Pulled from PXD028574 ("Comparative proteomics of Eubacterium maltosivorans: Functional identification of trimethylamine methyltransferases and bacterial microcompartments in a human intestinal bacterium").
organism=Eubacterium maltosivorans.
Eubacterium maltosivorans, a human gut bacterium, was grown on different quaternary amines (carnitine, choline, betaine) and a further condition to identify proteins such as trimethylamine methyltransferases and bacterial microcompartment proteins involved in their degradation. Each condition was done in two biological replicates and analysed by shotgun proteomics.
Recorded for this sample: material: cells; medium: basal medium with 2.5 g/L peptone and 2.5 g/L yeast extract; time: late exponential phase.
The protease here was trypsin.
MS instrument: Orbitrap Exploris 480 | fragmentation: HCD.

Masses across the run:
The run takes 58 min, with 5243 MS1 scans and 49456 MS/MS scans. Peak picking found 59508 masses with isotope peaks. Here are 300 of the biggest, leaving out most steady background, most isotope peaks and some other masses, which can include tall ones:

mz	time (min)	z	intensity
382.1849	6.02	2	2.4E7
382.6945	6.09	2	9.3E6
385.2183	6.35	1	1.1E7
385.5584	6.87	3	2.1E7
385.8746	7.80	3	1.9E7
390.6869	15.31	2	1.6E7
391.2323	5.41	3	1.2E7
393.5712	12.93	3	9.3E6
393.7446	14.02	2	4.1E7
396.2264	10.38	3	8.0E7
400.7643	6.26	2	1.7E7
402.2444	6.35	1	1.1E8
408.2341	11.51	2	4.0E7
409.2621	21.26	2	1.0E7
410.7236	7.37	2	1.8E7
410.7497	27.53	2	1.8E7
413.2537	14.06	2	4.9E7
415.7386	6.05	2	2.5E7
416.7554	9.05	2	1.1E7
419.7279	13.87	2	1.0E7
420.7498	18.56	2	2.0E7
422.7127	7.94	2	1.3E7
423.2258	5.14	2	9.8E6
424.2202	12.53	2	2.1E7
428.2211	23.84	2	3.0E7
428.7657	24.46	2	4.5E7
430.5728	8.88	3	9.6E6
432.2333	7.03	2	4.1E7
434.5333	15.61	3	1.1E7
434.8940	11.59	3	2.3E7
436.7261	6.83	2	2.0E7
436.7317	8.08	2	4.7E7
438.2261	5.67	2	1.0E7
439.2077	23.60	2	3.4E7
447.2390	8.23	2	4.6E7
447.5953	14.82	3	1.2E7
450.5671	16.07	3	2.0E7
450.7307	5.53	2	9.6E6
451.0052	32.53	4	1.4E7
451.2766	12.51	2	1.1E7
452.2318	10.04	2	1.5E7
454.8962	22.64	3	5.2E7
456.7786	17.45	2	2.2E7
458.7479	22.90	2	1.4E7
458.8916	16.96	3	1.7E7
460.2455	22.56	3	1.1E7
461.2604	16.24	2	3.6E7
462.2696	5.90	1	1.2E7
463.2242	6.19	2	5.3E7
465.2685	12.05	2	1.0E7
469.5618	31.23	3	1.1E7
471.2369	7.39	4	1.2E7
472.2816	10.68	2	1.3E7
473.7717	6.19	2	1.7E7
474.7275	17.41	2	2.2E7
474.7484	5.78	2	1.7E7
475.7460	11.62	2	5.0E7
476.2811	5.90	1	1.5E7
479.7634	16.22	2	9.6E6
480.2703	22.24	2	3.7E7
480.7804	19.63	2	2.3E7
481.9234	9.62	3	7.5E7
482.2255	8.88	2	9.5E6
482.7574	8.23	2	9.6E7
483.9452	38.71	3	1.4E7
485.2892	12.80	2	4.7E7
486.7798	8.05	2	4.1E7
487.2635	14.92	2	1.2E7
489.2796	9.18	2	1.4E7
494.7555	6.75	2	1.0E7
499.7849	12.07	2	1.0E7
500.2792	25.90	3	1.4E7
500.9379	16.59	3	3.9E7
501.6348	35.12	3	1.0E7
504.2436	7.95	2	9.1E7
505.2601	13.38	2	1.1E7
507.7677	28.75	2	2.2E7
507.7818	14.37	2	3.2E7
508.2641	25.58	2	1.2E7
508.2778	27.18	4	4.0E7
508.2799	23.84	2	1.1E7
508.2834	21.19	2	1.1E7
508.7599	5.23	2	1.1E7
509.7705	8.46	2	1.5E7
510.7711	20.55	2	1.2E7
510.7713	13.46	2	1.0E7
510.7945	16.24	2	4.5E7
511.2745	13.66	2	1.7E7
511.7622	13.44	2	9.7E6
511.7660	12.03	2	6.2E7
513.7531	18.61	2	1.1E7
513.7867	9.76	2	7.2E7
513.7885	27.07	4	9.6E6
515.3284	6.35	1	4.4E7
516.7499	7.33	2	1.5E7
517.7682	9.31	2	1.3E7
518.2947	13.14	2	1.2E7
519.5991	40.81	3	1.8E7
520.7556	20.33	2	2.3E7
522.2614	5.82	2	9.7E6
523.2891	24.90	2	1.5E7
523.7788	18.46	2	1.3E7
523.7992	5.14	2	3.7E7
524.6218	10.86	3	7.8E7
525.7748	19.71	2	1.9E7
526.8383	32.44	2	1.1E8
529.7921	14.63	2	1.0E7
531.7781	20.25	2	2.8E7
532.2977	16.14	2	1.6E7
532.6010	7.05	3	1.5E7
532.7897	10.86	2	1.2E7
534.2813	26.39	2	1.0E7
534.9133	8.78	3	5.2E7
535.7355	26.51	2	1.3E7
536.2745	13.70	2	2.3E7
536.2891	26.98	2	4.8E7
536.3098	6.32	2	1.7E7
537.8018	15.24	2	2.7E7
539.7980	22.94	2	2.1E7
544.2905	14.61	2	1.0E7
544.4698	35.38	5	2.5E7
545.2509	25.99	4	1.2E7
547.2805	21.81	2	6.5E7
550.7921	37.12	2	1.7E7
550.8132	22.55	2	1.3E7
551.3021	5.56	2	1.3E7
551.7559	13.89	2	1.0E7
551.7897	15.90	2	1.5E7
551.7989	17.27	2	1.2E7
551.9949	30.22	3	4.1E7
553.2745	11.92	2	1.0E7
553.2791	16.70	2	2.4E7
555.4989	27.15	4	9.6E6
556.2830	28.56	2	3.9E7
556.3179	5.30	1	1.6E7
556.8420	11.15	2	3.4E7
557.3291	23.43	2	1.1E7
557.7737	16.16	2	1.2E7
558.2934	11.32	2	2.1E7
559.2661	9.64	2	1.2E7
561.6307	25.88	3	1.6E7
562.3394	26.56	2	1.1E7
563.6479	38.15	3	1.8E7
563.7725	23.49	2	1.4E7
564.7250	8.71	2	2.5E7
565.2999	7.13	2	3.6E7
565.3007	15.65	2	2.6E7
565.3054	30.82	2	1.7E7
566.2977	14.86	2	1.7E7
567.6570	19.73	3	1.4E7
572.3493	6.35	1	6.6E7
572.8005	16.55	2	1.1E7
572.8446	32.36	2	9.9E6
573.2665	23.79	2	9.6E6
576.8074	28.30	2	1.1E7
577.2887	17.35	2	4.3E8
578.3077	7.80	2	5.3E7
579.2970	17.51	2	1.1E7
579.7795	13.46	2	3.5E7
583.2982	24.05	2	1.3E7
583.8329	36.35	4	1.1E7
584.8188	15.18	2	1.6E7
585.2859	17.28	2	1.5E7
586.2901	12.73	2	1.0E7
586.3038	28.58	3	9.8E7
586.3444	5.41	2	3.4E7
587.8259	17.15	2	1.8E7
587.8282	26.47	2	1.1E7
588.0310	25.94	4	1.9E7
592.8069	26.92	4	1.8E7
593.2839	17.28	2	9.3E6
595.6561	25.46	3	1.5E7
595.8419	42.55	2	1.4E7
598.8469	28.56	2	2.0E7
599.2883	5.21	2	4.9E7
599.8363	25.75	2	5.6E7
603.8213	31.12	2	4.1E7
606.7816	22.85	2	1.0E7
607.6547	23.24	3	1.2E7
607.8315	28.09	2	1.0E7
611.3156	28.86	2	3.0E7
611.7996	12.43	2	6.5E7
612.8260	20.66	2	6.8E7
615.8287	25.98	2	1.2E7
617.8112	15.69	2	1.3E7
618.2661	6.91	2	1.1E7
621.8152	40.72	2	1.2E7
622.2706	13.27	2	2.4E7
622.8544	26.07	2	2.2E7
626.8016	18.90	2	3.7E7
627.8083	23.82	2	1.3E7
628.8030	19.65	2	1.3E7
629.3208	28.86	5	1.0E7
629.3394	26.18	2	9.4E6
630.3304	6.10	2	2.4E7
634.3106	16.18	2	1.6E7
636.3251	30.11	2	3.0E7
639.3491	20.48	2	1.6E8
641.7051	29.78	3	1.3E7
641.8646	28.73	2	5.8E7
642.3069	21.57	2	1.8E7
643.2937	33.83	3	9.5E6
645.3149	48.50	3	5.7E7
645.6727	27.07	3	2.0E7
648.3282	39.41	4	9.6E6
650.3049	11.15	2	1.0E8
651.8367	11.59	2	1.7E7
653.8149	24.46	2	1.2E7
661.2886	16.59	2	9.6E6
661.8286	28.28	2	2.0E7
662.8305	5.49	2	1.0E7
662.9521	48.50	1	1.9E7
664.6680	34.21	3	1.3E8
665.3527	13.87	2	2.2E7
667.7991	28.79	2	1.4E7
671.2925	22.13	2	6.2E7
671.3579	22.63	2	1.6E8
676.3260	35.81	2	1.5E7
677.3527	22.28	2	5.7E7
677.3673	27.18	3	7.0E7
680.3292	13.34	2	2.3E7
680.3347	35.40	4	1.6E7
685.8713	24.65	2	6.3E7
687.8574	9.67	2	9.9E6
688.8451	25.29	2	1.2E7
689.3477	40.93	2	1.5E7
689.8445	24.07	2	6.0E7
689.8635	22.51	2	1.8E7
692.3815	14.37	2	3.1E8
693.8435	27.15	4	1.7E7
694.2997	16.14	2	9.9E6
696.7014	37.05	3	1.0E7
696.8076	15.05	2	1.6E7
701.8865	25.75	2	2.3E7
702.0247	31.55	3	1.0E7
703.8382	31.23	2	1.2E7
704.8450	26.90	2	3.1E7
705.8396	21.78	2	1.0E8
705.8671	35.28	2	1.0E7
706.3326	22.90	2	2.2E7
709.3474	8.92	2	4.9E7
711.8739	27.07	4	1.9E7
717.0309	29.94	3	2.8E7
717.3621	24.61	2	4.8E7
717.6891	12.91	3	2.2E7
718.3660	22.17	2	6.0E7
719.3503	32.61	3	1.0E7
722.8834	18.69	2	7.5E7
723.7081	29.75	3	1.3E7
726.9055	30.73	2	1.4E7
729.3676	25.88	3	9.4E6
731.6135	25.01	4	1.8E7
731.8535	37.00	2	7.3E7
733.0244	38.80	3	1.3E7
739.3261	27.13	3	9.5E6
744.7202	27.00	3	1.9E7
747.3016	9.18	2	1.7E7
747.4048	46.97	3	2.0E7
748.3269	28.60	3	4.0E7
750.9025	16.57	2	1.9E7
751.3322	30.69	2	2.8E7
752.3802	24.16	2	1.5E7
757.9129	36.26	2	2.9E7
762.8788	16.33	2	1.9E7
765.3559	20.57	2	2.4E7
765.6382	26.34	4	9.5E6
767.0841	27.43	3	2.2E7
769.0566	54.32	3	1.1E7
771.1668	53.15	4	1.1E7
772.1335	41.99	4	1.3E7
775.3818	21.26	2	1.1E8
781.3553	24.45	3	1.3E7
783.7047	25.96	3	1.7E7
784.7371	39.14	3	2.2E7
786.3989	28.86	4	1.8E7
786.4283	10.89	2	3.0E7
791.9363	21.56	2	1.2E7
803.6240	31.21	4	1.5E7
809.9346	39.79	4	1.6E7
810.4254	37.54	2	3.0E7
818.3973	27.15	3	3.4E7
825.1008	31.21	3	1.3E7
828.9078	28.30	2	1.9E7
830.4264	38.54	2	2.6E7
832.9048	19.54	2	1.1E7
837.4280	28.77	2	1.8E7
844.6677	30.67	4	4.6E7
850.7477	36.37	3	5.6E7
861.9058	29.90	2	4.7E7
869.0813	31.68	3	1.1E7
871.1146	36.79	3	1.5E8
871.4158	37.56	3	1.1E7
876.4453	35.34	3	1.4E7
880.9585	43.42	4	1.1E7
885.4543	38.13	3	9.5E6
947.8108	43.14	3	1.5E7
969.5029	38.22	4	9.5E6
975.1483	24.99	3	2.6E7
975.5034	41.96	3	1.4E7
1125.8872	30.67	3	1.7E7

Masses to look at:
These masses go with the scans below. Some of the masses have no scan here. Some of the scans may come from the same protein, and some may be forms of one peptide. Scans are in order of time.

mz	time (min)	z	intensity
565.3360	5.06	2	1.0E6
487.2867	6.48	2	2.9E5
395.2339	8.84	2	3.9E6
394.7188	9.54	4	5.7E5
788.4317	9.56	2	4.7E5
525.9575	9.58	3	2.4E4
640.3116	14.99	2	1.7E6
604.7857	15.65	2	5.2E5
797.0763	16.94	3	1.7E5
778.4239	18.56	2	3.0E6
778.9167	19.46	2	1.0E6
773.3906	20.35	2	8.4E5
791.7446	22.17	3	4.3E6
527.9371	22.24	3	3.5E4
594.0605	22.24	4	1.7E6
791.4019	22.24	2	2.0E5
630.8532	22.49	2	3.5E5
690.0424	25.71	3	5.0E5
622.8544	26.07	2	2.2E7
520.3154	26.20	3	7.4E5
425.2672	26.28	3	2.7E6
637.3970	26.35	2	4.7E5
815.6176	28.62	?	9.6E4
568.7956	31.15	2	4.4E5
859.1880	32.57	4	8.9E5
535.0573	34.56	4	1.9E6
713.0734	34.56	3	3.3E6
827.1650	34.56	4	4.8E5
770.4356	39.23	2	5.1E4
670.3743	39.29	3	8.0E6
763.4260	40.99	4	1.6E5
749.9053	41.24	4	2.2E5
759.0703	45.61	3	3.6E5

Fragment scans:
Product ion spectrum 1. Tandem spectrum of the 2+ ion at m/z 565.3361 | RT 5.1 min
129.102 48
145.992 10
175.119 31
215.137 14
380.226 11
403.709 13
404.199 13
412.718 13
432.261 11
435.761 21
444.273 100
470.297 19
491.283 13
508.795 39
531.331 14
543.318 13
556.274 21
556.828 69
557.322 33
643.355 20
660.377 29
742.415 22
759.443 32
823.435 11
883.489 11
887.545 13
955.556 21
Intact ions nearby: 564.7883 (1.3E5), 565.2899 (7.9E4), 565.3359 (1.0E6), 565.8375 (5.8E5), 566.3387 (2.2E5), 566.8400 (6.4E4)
Call: IEKVEVTRR - 98%
Protein: Large ribosomal subunit protein bL19 (rplS, A0A4P9CCZ9)
Peak labels:
  175.12 y1+
  215.14 a2+
  380.23 y6++
  432.26 y3+
  435.76 y7-NH3++
  444.27 y7++
  470.30 b4+
  508.80 y8++
  531.33 y4+
  556.83 parent-NH3++
  643.36 y5-NH3+
  660.38 y5+
  742.42 y6-NH3+
  759.44 y6+
  887.55 y7+
  955.56 b8+

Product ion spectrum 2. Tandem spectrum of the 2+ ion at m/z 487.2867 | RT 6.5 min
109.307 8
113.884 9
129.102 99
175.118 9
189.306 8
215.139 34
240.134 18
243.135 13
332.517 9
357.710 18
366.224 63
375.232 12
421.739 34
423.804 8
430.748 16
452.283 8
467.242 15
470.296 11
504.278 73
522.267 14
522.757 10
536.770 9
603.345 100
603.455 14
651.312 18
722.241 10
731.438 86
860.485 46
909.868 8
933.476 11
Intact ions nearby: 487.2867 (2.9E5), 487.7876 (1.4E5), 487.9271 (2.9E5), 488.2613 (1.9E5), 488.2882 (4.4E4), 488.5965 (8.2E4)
Relative to scan 1, the neutral mass is about 156.10 Da lighter. Recurring here: scan 1's b4+ and y1+. Shifted by that mass, divided by the ion's charge: scan 1's y4+ to 375.23 (y3+ here), y5+ to 504.28 (y4+ here), y6+ to 603.35 (y5+ here), y7+ to 731.44 (y6+ here), y7++ to 366.22 (y6++ here).
Call: IEKVEVTR - 99%
Protein: Large ribosomal subunit protein bL19 (rplS, A0A4P9CCZ9)
Peak labels:
  175.12 y1+
  215.14 a2+
  243.14 b2+
  357.71 y6-NH3++
  366.22 y6++
  375.23 y3+
  421.74 y7-H2O++
  430.75 y7++
  452.28 b4-H2O+
  470.30 b4+
  504.28 y4+
  603.35 y5+
  731.44 y6+
  860.49 y7+

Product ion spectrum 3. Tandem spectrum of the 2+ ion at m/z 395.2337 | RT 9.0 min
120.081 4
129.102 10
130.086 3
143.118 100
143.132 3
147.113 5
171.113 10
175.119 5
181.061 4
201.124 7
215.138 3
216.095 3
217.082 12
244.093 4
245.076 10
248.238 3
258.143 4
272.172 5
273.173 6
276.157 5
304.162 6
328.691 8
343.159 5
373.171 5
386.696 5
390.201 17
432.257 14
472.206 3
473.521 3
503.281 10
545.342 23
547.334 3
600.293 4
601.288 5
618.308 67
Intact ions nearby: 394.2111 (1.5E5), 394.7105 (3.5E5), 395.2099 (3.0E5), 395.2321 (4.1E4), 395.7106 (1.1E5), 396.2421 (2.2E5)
Call: unknown

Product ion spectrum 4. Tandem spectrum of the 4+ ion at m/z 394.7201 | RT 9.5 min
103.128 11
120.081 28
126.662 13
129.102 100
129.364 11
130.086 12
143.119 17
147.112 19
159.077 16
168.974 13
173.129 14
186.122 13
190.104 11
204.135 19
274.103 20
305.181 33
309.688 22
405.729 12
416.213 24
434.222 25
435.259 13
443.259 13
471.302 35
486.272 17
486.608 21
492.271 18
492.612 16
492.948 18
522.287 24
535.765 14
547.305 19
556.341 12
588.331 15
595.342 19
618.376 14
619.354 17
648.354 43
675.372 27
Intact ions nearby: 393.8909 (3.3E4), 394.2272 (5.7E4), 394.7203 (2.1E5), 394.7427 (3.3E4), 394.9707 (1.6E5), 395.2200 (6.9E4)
Call: TGDLKEGKVTLETGK - 99%
Protein: Pyruvate kinase (pyk, A0A4P9C721)
Peak labels:
  129.10 y1-H2O+
  130.09 y1-NH3+
  147.11 y1+
  159.08 b2+
  186.12 y2-H2O+
  204.14 y2+
  274.10 b3+
  305.18 y3+
  416.21 y4-H2O+
  434.22 y4+
  443.26 internal KEGK
  492.27 y14+++
  522.29 y10-H2O++
  547.31 y5+
  595.34 y11++
  648.35 y6+

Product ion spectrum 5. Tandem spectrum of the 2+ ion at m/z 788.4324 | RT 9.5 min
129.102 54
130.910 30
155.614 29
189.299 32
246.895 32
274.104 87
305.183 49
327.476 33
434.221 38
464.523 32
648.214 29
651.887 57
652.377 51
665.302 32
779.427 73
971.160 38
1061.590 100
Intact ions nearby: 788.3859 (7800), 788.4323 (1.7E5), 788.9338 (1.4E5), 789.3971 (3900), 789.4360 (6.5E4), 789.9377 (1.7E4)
Same neutral mass as scan 4, in a different charge state and at about the same time. The peaks in common include that scan's b3+, y3+ and y4+.
Call: TGDLKEGKVTLETGK - 90%
Protein: Pyruvate kinase (pyk, A0A4P9C721)
Peak labels:
  129.10 y1-H2O+
  274.10 b3+
  305.18 y3+
  434.22 y4+
  651.89 y12++
  779.43 parent-H2O++
  1061.59 y10+

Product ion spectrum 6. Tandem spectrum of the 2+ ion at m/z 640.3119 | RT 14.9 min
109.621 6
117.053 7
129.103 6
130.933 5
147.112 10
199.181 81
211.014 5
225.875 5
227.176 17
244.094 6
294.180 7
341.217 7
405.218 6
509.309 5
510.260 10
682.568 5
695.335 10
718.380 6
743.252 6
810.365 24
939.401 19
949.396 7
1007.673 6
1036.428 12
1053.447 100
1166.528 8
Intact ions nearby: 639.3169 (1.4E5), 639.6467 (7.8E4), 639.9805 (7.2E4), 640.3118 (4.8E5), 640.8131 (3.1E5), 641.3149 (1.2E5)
Call: LINEDNASEFK - 99%
Protein: Pyruvate kinase (pyk, A0A4P9C721)
Peak labels:
  129.10 y1-H2O+
  147.11 y1+
  199.18 a2+
  227.18 b2+
  244.09 internal NE
  294.18 y2+
  341.22 b3+
  405.22 y3-H2O+
  510.26 y4+
  695.34 y6+
  810.37 y7+
  939.40 y8+
  1036.43 y9-NH3+
  1053.45 y9+
  1166.53 y10+

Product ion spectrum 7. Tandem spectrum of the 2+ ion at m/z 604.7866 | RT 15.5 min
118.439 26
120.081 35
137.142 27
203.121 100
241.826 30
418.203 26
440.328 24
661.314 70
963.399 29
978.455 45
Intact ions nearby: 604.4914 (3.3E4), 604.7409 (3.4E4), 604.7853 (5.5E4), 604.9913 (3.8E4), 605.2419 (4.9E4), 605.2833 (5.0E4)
Call: MVCTLGPASDSK - 60%; else none of these - 40%
Protein: Pyruvate kinase (pyk, A0A4P9C721), if the peptide is right
Peak labels:
  203.12 a2+
  661.31 y7+
  978.46 y10+

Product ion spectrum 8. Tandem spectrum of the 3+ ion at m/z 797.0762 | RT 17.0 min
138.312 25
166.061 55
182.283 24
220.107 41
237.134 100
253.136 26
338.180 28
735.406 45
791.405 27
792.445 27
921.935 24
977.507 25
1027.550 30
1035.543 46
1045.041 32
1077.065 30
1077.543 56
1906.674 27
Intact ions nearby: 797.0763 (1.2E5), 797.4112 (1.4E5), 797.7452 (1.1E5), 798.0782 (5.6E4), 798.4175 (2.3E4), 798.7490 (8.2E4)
Call: VHTVGNAIM[+15.9949]SGTGIGDKPVTGYAK - 60%; else none of these - 40%
Protein: Pyruvate kinase (pyk, A0A4P9C721), if the peptide is right
Peak labels:
  237.13 b2+
  338.18 b3+
  735.41 y7+
  791.41 parent-NH3+++
  792.45 b8+
  1035.54 y10+
  1077.07 y22++
  1077.54 b22-H2O++

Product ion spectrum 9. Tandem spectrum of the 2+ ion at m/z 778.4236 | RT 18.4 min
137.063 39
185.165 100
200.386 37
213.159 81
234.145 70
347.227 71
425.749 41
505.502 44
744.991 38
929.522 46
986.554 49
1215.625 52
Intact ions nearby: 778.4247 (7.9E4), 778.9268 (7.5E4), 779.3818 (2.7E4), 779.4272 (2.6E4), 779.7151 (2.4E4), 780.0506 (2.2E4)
Call: VLENNGGGNIQIISK - 90%
Protein: Pyruvate kinase (pyk, A0A4P9C721)
Peak labels:
  185.17 a2+
  213.16 b2+
  234.15 y2+
  347.23 y3+
  986.55 y10+

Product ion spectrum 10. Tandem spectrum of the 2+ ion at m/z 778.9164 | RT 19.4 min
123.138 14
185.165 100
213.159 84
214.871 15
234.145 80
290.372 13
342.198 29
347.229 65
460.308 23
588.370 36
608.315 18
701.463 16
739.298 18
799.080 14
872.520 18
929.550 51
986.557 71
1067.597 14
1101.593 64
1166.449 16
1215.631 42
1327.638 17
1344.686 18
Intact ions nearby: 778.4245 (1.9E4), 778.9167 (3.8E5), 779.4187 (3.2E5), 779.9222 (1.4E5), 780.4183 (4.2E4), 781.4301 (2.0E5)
Against scan 9, the neutral mass is about 0.99 Da heavier. The peaks in common include that scan's b2+, y2+, y3+ and y10+.
Call: VLENN[+0.9840]GGGNIQIISK - 98%
Protein: Pyruvate kinase (pyk, A0A4P9C721)
Peak labels:
  185.17 a2+
  213.16 b2+
  234.15 y2+
  342.20 b3+
  347.23 y3+
  460.31 y4+
  588.37 y5+
  608.32 y12++
  701.46 y6+
  872.52 y8+
  929.55 y9+
  986.56 y10+
  1101.59 y11+
  1215.63 y12+
  1327.64 y13-NH3+
  1344.69 y13+

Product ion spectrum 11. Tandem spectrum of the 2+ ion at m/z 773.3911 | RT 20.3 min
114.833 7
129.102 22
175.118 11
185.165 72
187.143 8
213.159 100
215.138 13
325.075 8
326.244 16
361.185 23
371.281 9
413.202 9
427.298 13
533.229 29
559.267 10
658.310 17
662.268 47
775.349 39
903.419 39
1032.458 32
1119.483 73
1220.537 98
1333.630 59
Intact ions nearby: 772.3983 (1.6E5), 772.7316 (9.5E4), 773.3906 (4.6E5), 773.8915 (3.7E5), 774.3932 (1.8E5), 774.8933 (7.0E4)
Call: IVLTSEQIEGDADR - 99%
Protein: Pyruvate kinase (pyk, A0A4P9C721)
Peak labels:
  175.12 y1+
  185.17 a2+
  187.14 internal LT-CO
  213.16 b2+
  215.14 internal LT
  326.24 b3+
  361.19 y3+
  427.30 b4+
  533.23 y5+
  658.31 y12-H2O++
  662.27 y6+
  775.35 y7+
  903.42 y8+
  1032.46 y9+
  1119.48 y10+
  1220.54 y11+
  1333.63 y12+

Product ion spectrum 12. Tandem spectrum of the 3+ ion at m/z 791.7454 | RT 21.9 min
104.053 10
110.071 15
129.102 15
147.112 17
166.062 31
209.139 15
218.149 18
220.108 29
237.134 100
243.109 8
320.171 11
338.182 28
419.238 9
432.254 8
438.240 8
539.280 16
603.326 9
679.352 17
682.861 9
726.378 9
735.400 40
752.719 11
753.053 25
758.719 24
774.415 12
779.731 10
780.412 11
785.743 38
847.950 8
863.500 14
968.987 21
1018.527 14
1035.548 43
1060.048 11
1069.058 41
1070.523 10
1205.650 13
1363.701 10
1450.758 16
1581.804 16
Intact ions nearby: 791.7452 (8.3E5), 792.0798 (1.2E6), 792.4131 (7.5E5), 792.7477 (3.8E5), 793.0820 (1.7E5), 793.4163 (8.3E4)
Call: VHTVGNAIMSGTGIGDKPVTGYAK - 99%
Protein: Pyruvate kinase (pyk, A0A4P9C721)
Peak labels:
  104.05 Imm-M
  110.07 Imm-H
  129.10 y1-H2O+
  147.11 y1+
  209.14 a2+
  218.15 y2+
  237.13 b2+
  243.11 internal GNA
  320.17 b3-H2O+
  338.18 b3+
  419.24 b4-H2O+
  432.25 y8++
  438.24 y4+
  539.28 y5+
  603.33 y12++
  679.35 b7+
  735.40 y7+
  758.72 y23+++
  774.42 b8-H2O+
  785.74 parent-H2O+++
  847.95 y17++
  863.50 y8+
  968.99 y20++
  1018.53 y21++
  1035.55 y10+
  1060.05 y22-H2O++
  1069.06 y22++
  1205.65 y12+
  1363.70 y14+
  1450.76 y15+
  1581.80 y16+

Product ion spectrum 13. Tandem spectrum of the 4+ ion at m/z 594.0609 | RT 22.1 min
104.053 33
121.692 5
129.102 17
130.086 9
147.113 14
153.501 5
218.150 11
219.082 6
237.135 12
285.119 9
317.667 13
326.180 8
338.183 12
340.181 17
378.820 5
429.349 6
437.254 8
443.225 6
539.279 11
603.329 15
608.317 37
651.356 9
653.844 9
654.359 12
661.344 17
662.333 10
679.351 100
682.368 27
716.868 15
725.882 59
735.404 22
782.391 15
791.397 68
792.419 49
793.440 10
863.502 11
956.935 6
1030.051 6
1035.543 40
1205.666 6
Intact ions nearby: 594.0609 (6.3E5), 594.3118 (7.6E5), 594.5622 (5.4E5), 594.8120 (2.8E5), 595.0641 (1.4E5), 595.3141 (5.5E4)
The same neutral mass as scan 12, at another charge and at about the same time. The peaks in common include scan 12's y1+, y2+, y5+, y7+, y8+, y10+, y12+ and y12++.
Call: VHTVGNAIMSGTGIGDKPVTGYAK - 99%
Protein: Pyruvate kinase (pyk, A0A4P9C721)
Peak labels:
  104.05 Imm-M
  129.10 y1-H2O+
  130.09 y1-NH3+
  147.11 y1+
  218.15 y2+
  219.08 internal MS
  237.14 b2+
  338.18 b3+
  340.18 b7++
  437.25 b4+
  539.28 y5+
  603.33 y12++
  608.32 b6+
  651.36 a7+
  653.84 y13++
  661.34 b7-H2O+
  662.33 b7-NH3+
  679.35 b7+
  682.37 y14++
  716.87 y15-H2O++
  725.88 y15++
  735.40 y7+
  782.39 y16-H2O++
  791.40 y16++
  863.50 y8+
  1035.54 y10+
  1205.67 y12+

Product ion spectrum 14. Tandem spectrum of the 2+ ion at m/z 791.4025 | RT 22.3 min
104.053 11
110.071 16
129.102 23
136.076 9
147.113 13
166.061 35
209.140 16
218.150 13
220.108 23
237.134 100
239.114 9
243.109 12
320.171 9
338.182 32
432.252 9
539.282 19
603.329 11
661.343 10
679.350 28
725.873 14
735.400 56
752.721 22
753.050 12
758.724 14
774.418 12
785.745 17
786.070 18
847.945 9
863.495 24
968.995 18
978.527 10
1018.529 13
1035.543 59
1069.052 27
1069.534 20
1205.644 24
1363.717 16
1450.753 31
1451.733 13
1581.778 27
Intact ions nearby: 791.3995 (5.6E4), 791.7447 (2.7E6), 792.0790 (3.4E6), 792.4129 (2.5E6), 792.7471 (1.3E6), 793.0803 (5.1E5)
Relative to scan 12, the neutral mass is about 791.42 Da lighter. Recurring here: that scan's y7+, y8+, y8++, y10+, y12+, y12++, y14+ and y15+.
Call: MSGTGIGDKPVTGYAK - 99%
Protein: Pyruvate kinase (pyk, A0A4P9C721)
Peak labels:
  104.05 Imm-M
  129.10 y1-H2O+
  136.08 Imm-Y
  147.11 y1+
  218.15 y2+
  432.25 y8++
  539.28 y5+
  603.33 y12++
  725.87 y15++
  735.40 y7+
  863.50 y8+
  978.53 y9+
  1018.53 y10-NH3+
  1035.54 y10+
  1205.64 y12+
  1363.72 y14+
  1450.75 y15+

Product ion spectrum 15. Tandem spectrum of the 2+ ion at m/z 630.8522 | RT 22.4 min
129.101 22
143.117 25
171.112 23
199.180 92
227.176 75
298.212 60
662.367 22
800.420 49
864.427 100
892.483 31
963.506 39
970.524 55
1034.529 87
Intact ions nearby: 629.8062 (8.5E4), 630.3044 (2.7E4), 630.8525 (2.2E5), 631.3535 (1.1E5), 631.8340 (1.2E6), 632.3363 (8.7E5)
Call: ILAVSDGIM[+15.9949]VAR - 90%
Protein: Pyruvate kinase (pyk, A0A4P9C721)
Peak labels:
  143.12 internal AV-CO
  171.11 internal AV
  199.18 a2+
  227.18 b2+
  298.21 b3+
  662.37 y6+
  864.43 y8+
  963.51 y9+
  1034.53 y10+

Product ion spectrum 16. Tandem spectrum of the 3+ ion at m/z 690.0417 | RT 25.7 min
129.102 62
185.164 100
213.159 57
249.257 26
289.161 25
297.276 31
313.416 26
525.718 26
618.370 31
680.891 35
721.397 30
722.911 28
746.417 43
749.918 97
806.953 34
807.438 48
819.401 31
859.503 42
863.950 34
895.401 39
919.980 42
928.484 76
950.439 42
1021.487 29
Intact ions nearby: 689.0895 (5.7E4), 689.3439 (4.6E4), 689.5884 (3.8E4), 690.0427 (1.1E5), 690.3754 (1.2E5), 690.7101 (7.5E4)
Relative to scan 9, the neutral mass is about 512.27 Da heavier. The peaks in common include scan 9's b2+. Shifted by that mass: that scan's y2+ to 746.42 (y6+ here), y3+ to 859.50 (y7+ here).
Call: VLENNGGGNIQIISKIENR - 90%
Protein: Pyruvate kinase (pyk, A0A4P9C721)
Peak labels:
  185.16 a2+
  213.16 b2+
  289.16 y2+
  721.40 y13++
  746.42 y6+
  749.92 y14++
  806.95 y15++
  859.50 y7+
  863.95 y16++
  919.98 y17-NH3++
  928.48 y17++

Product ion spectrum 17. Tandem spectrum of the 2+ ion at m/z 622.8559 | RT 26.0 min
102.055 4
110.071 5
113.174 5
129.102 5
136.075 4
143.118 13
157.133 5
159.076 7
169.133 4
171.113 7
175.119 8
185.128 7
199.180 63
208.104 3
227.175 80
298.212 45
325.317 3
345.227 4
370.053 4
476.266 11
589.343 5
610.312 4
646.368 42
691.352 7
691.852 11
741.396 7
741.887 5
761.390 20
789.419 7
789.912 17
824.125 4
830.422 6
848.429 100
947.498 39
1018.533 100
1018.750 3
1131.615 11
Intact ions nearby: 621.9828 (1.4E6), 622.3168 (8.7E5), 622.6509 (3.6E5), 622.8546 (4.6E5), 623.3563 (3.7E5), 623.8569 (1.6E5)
Relative to scan 15, this peptide measures about 15.99 Da lighter. Shared peaks include that scan's b2+ and b3+. Moved by the same mass: scan 15's y6+ to 646.37, y8+ to 848.43, y9+ to 947.50, y10+ to 1018.53.
Call: ILAVSDGIMVAR - 99%
Protein: Pyruvate kinase (pyk, A0A4P9C721)
Peak labels:
  143.12 internal AV-CO
  157.13 internal LA-CO
  171.11 internal AV
  175.12 y1+
  185.13 internal LA
  199.18 a2+
  227.18 b2+
  298.21 b3+
  345.23 y3+
  476.27 y4+
  589.34 y5+
  646.37 y6+
  761.39 y7+
  830.42 y8-H2O+
  848.43 y8+
  947.50 y9+
  1018.53 y10+
  1131.62 y11+

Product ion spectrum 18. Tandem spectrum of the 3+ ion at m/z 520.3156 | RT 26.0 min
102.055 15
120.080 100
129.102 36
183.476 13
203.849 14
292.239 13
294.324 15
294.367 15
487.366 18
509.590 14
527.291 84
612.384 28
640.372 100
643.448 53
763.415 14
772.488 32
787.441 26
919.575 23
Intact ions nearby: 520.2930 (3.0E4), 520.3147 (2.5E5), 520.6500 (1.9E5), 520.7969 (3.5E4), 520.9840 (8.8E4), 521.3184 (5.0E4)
Call: ERIQIFEGVVLKK - 90%
Protein: Large ribosomal subunit protein bL19 (rplS, A0A4P9CCZ9)
Peak labels:
  102.06 a1+
  120.08 Imm-F
  129.10 y1-H2O+
  487.37 y4+
  527.29 b4+
  612.38 a5+
  640.37 b5+
  643.45 y6+
  772.49 y7+
  787.44 b6+

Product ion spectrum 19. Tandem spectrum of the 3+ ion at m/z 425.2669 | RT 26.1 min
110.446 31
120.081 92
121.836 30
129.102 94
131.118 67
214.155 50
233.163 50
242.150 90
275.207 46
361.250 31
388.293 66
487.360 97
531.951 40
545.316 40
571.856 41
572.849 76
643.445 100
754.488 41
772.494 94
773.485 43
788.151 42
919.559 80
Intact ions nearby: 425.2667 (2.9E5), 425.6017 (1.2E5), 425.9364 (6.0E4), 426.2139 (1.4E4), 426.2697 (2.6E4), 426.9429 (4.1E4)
Against scan 18, this peptide measures about 285.15 Da lighter. Recurring here: that scan's y4+, y6+ and y7+. Shifted by that mass: scan 18's b4+ to 242.15 (b2+ here).
Call: IQIFEGVVLKK - 99%
Protein: Large ribosomal subunit protein bL19 (rplS, A0A4P9CCZ9)
Peak labels:
  120.08 Imm-F
  129.10 y1-H2O+
  214.16 a2+
  242.15 b2+
  275.21 y2+
  388.29 y3+
  487.36 y4+
  571.86 y10-H2O++
  643.45 y6+
  754.49 y7-H2O+
  772.49 y7+
  919.56 y8+

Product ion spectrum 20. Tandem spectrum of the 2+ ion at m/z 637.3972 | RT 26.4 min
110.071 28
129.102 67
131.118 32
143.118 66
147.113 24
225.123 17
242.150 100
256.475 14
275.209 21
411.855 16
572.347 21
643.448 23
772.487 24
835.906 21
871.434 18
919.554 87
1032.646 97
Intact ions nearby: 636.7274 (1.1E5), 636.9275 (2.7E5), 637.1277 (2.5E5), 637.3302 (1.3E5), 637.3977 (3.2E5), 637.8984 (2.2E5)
The same neutral mass as scan 19, in a different charge state and at about the same time. The peaks in common include that scan's b2+, y2+, y6+, y7+ and y8+.
Call: IQIFEGVVLKK - 99%
Protein: Large ribosomal subunit protein bL19 (rplS, A0A4P9CCZ9)
Peak labels:
  129.10 y1-H2O+
  147.11 y1+
  225.12 b2-NH3+
  242.15 b2+
  275.21 y2+
  572.35 y10-NH3++
  643.45 y6+
  772.49 y7+
  919.55 y8+
  1032.65 y9+

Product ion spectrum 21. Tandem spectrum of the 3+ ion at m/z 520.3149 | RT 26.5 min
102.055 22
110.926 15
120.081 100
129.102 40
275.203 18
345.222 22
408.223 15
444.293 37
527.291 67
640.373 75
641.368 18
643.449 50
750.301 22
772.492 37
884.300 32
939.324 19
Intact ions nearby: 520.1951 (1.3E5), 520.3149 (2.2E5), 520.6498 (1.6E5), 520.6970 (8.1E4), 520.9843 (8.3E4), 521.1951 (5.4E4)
The same precursor as scan 18. Recurring here: scan 18's b4+, b5+, y6+ and y7+.
Call: ERIQIFEGVVLKK - 90%
Protein: Large ribosomal subunit protein bL19 (rplS, A0A4P9CCZ9)
Peak labels:
  102.06 a1+
  120.08 Imm-F
  129.10 y1-H2O+
  275.20 y2+
  527.29 b4+
  640.37 b5+
  643.45 y6+
  772.49 y7+

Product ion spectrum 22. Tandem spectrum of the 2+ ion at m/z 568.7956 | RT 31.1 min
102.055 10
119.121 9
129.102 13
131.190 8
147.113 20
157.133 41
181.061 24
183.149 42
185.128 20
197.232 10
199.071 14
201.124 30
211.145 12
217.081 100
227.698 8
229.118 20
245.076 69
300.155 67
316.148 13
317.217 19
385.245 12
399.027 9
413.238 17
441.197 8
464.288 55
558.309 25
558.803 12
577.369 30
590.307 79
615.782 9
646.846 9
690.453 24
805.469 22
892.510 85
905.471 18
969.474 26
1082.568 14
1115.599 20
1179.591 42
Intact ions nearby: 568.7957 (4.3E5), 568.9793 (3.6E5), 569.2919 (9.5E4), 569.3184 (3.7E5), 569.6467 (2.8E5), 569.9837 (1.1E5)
Call: DESDLIFGIK - 99%
Protein: Pyruvate kinase (pyk, A0A4P9C721)
Peak labels:
  102.06 Imm-E
  129.10 y1-H2O+
  147.11 y1+
  217.08 a2+
  245.08 b2+
  316.15 internal SDL
  317.22 y3+
  464.29 y4+
  577.37 y5+
  690.45 y6+
  892.51 y8+

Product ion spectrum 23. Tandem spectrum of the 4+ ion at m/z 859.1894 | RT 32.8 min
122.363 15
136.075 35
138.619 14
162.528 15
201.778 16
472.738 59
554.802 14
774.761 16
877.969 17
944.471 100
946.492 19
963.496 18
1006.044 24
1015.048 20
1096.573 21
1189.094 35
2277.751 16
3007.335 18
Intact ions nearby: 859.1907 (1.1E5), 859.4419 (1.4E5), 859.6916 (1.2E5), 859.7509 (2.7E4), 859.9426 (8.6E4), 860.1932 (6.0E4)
Call: KIVLTSEQIEGDADRVSVSYEGLPDDLSVGNK - 60%; else none of these - 40%
Protein: Pyruvate kinase (pyk, A0A4P9C721), if the peptide is right
Peak labels:
  136.08 Imm-Y
  472.74 y9++
  877.97 b16++
  944.47 y9+
  1096.57 y11-H2O+
  1189.09 b22++

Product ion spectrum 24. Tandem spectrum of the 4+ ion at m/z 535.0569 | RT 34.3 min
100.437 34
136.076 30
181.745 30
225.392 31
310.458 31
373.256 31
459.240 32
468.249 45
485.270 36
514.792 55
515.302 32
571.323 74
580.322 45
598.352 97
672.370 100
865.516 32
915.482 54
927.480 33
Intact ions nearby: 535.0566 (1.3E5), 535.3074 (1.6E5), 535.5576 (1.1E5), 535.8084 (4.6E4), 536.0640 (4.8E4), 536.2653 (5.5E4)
Call: KELNIPVALMLDTKGPEIR - 90%
Protein: Pyruvate kinase (pyk, A0A4P9C721)
Peak labels:
  468.25 b4-NH3+
  485.27 b4+
  514.79 y9++
  571.32 y5+
  580.32 y10++
  598.35 b5+
  672.37 y12++
  865.52 b8+
  915.48 y8+

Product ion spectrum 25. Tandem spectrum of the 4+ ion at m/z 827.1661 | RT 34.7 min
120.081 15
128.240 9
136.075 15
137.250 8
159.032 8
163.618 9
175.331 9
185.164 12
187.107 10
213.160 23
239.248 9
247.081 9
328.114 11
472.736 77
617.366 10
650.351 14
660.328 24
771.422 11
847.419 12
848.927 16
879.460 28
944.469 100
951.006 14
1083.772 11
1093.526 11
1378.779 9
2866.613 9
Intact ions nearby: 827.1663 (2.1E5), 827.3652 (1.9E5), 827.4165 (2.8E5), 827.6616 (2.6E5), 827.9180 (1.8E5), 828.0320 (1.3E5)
Call: IVLTSEQIEGDADRVSVSYEGLPDDLSVGNK - 60%; else none of these - 40%
Protein: Pyruvate kinase (pyk, A0A4P9C721), if the peptide is right
Peak labels:
  136.08 Imm-Y
  185.16 a2+
  187.11 internal VS
  213.16 b2+
  328.11 internal PDD
  472.74 y9++
  617.37 y6+
  771.42 b7+
  847.42 y8+
  848.93 b16-NH3++
  944.47 y9+

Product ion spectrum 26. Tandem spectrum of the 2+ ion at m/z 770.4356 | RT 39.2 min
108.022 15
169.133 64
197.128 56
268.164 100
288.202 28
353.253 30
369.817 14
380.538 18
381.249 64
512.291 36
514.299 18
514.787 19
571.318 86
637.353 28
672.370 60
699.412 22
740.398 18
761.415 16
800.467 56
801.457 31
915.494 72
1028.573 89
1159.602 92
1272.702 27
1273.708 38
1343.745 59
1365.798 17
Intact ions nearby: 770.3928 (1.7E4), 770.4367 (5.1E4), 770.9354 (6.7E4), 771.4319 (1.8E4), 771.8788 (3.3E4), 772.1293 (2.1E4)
Against scan 24, this peptide measures about 597.34 Da lighter. Shared peaks include scan 24's y5+, y8+, y9++ and y12++.
Call: PVALMLDTKGPEIR - 90%
Protein: Pyruvate kinase (pyk, A0A4P9C721)
Peak labels:
  169.13 a2+
  197.13 b2+
  268.16 b3+
  288.20 y2+
  353.25 a4+
  381.25 b4+
  512.29 b5+
  514.30 y4+
  514.79 y9++
  571.32 y5+
  672.37 y12++
  699.41 y6+
  740.40 b7+
  761.42 parent-H2O++
  800.47 y7+
  915.49 y8+
  1028.57 y9+
  1159.60 y10+
  1272.70 y11+
  1273.71 y11+ 13C
  1343.75 y12+

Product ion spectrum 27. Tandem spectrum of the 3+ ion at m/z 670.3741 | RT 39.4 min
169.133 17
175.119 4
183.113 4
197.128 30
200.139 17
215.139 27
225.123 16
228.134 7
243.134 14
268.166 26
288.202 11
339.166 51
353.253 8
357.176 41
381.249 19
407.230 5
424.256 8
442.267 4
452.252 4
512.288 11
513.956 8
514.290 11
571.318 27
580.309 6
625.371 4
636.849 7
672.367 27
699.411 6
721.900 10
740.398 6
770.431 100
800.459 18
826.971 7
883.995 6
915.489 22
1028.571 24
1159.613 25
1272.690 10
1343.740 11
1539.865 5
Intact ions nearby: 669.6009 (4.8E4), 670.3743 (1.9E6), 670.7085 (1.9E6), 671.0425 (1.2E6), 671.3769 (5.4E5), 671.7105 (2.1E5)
Against scan 24, this peptide measures about 128.10 Da lighter. The peaks in common include that scan's y5+, y8+, y10++ and y12++. Shifted by that mass: scan 24's b4+ to 357.18 (b3+ here).
Call: ELNIPVALMLDTKGPEIR - 99%
Protein: Pyruvate kinase (pyk, A0A4P9C721)
Peak labels:
  169.13 internal PV-CO
  175.12 y1+
  197.13 internal PV
  200.14 internal LN-CO
  215.14 a2+
  225.12 b2-H2O+
  228.13 internal LN
  243.13 b2+
  268.17 internal PVA
  288.20 y2+
  339.17 b3-H2O+
  357.18 b3+
  381.25 internal IPVA
  424.26 internal NIPV
  452.25 b4-H2O+
  512.29 internal PVALM
  514.29 y4+
  571.32 y5+
  580.31 y10++
  625.37 internal PVALML
  636.85 y11++
  672.37 y12++
  699.41 y6+
  721.90 y13++
  770.43 y14++
  800.46 y7+
  826.97 y15++
  884.00 y16++
  915.49 y8+
  1028.57 y9+
  1159.61 y10+
  1272.69 y11+
  1343.74 y12+
  1539.87 y14+

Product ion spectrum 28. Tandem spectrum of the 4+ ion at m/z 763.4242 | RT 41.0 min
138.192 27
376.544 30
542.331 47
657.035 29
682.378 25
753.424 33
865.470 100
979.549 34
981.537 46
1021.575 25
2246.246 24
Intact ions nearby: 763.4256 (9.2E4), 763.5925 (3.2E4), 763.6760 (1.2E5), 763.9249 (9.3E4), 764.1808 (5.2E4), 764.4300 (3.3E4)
Call: KSVNIPNVEINLPGLTPKDESDLIFGIK - 60%; else none of these - 40%
Protein: Pyruvate kinase (pyk, A0A4P9C721), if the peptide is right
Peak labels:
  542.33 b5+
  753.42 b7+
  865.47 y16++
  981.54 b9+
  1021.58 y9+
  2246.25 b21+

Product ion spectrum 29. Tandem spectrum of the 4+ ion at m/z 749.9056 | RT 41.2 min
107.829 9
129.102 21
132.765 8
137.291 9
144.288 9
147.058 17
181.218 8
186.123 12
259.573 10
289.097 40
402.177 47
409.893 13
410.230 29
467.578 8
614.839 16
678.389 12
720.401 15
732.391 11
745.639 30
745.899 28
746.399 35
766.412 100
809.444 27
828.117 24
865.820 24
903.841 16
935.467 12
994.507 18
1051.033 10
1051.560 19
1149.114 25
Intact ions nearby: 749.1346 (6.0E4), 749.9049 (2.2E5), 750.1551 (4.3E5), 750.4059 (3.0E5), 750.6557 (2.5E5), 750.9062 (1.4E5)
Call: C[+71.0371]NLLGKPVITATQMLDSMIRNPRPTR - 40%; else none of these - 60%
Protein: Pyruvate kinase (pyk, A0A4P9C721), if the peptide is right
Peak labels:
  147.06 a1+
  186.12 internal GK
  289.10 b2+
  402.18 b3+
  409.89 y10+++
  745.64 parent-NH3++++
  766.41 y20+++
  828.12 y22+++
  865.82 y23+++
  935.47 y16-NH3++
  994.51 b18++
  1051.03 b19++
  1149.11 y20++

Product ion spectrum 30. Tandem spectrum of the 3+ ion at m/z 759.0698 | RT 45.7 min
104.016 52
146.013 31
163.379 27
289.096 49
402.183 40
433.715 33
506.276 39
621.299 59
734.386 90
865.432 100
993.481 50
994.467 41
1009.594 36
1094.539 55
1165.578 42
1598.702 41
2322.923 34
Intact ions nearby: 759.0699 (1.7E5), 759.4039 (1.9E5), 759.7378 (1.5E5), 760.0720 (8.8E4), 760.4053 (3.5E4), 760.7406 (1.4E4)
Call: C[+71.0371]NLLGKPVITATQMLDSMIR - 75%; else none of these - 25%
Protein: Pyruvate kinase (pyk, A0A4P9C721), if the peptide is right
Peak labels:
  289.10 b2+
  402.18 b3+
  506.28 y4+
  621.30 y5+
  734.39 y6+
  865.43 y7+
  993.48 y8+
  1009.59 b9+
  1094.54 y9+
  1165.58 y10+

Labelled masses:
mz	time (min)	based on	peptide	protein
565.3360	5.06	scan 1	IEKVEVTRR	rplS
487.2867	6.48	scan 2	IEKVEVTR	rplS
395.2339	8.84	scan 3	unlabelled	-
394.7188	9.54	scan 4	TGDLKEGKVTLETGK	pyk
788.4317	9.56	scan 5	TGDLKEGKVTLETGK	pyk
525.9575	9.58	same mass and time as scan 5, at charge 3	TGDLKEGKVTLETGK	pyk
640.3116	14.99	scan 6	LINEDNASEFK	pyk
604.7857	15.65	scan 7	MVCTLGPASDSK (uncertain)	pyk, if the peptide is right
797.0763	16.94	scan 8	VHTVGNAIM[+15.9949]SGTGIGDKPVTGYAK (uncertain)	pyk, if the peptide is right
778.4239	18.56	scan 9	VLENNGGGNIQIISK	pyk
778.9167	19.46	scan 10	VLENN[+0.9840]GGGNIQIISK	pyk
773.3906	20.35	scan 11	IVLTSEQIEGDADR	pyk
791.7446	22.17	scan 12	VHTVGNAIMSGTGIGDKPVTGYAK	pyk
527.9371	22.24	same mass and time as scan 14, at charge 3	MSGTGIGDKPVTGYAK	pyk
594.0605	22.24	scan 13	VHTVGNAIMSGTGIGDKPVTGYAK	pyk
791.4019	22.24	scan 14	MSGTGIGDKPVTGYAK	pyk
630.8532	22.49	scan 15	ILAVSDGIM[+15.9949]VAR	pyk
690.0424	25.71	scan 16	VLENNGGGNIQIISKIENR	pyk
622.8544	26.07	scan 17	ILAVSDGIMVAR	pyk
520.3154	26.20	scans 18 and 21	ERIQIFEGVVLKK	rplS
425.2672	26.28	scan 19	IQIFEGVVLKK	rplS
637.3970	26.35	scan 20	IQIFEGVVLKK	rplS
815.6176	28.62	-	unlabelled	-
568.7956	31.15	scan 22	DESDLIFGIK	pyk
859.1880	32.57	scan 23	KIVLTSEQIEGDADRVSVSYEGLPDDLSVGNK (uncertain)	pyk, if the peptide is right
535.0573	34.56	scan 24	KELNIPVALMLDTKGPEIR	pyk
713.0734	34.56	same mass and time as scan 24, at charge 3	KELNIPVALMLDTKGPEIR	pyk
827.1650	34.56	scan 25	IVLTSEQIEGDADRVSVSYEGLPDDLSVGNK (uncertain)	pyk, if the peptide is right
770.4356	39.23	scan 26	PVALMLDTKGPEIR	pyk
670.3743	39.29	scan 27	ELNIPVALMLDTKGPEIR	pyk
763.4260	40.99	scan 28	KSVNIPNVEINLPGLTPKDESDLIFGIK (uncertain)	pyk, if the peptide is right
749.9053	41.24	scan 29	C[+71.0371]NLLGKPVITATQMLDSMIRNPRPTR (only a guess)	pyk, if the peptide is right
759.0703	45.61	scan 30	C[+71.0371]NLLGKPVITATQMLDSMIR (uncertain)	pyk, if the peptide is right

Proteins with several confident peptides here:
- Scans 1, 2, 18, 19, 20 and 21: 4 peptides of Large ribosomal subunit protein bL19 (rplS, A0A4P9CCZ9). These scans cover residues 37-49 and 80-88 of its 113 residues.
- Scans 4, 5, 6, 9, 10, 11, 12, 13, 14, 15, 16, 17, 22, 24, 26 and 27: 12 peptides of Pyruvate kinase (pyk, A0A4P9C721). These scans cover residues 55-88, 90-103, 172-181, 204-222, 231-242 and 466-500 of its 580 residues. Scans 7, 8, 23, 25, 28, 29 and 30 may belong here too.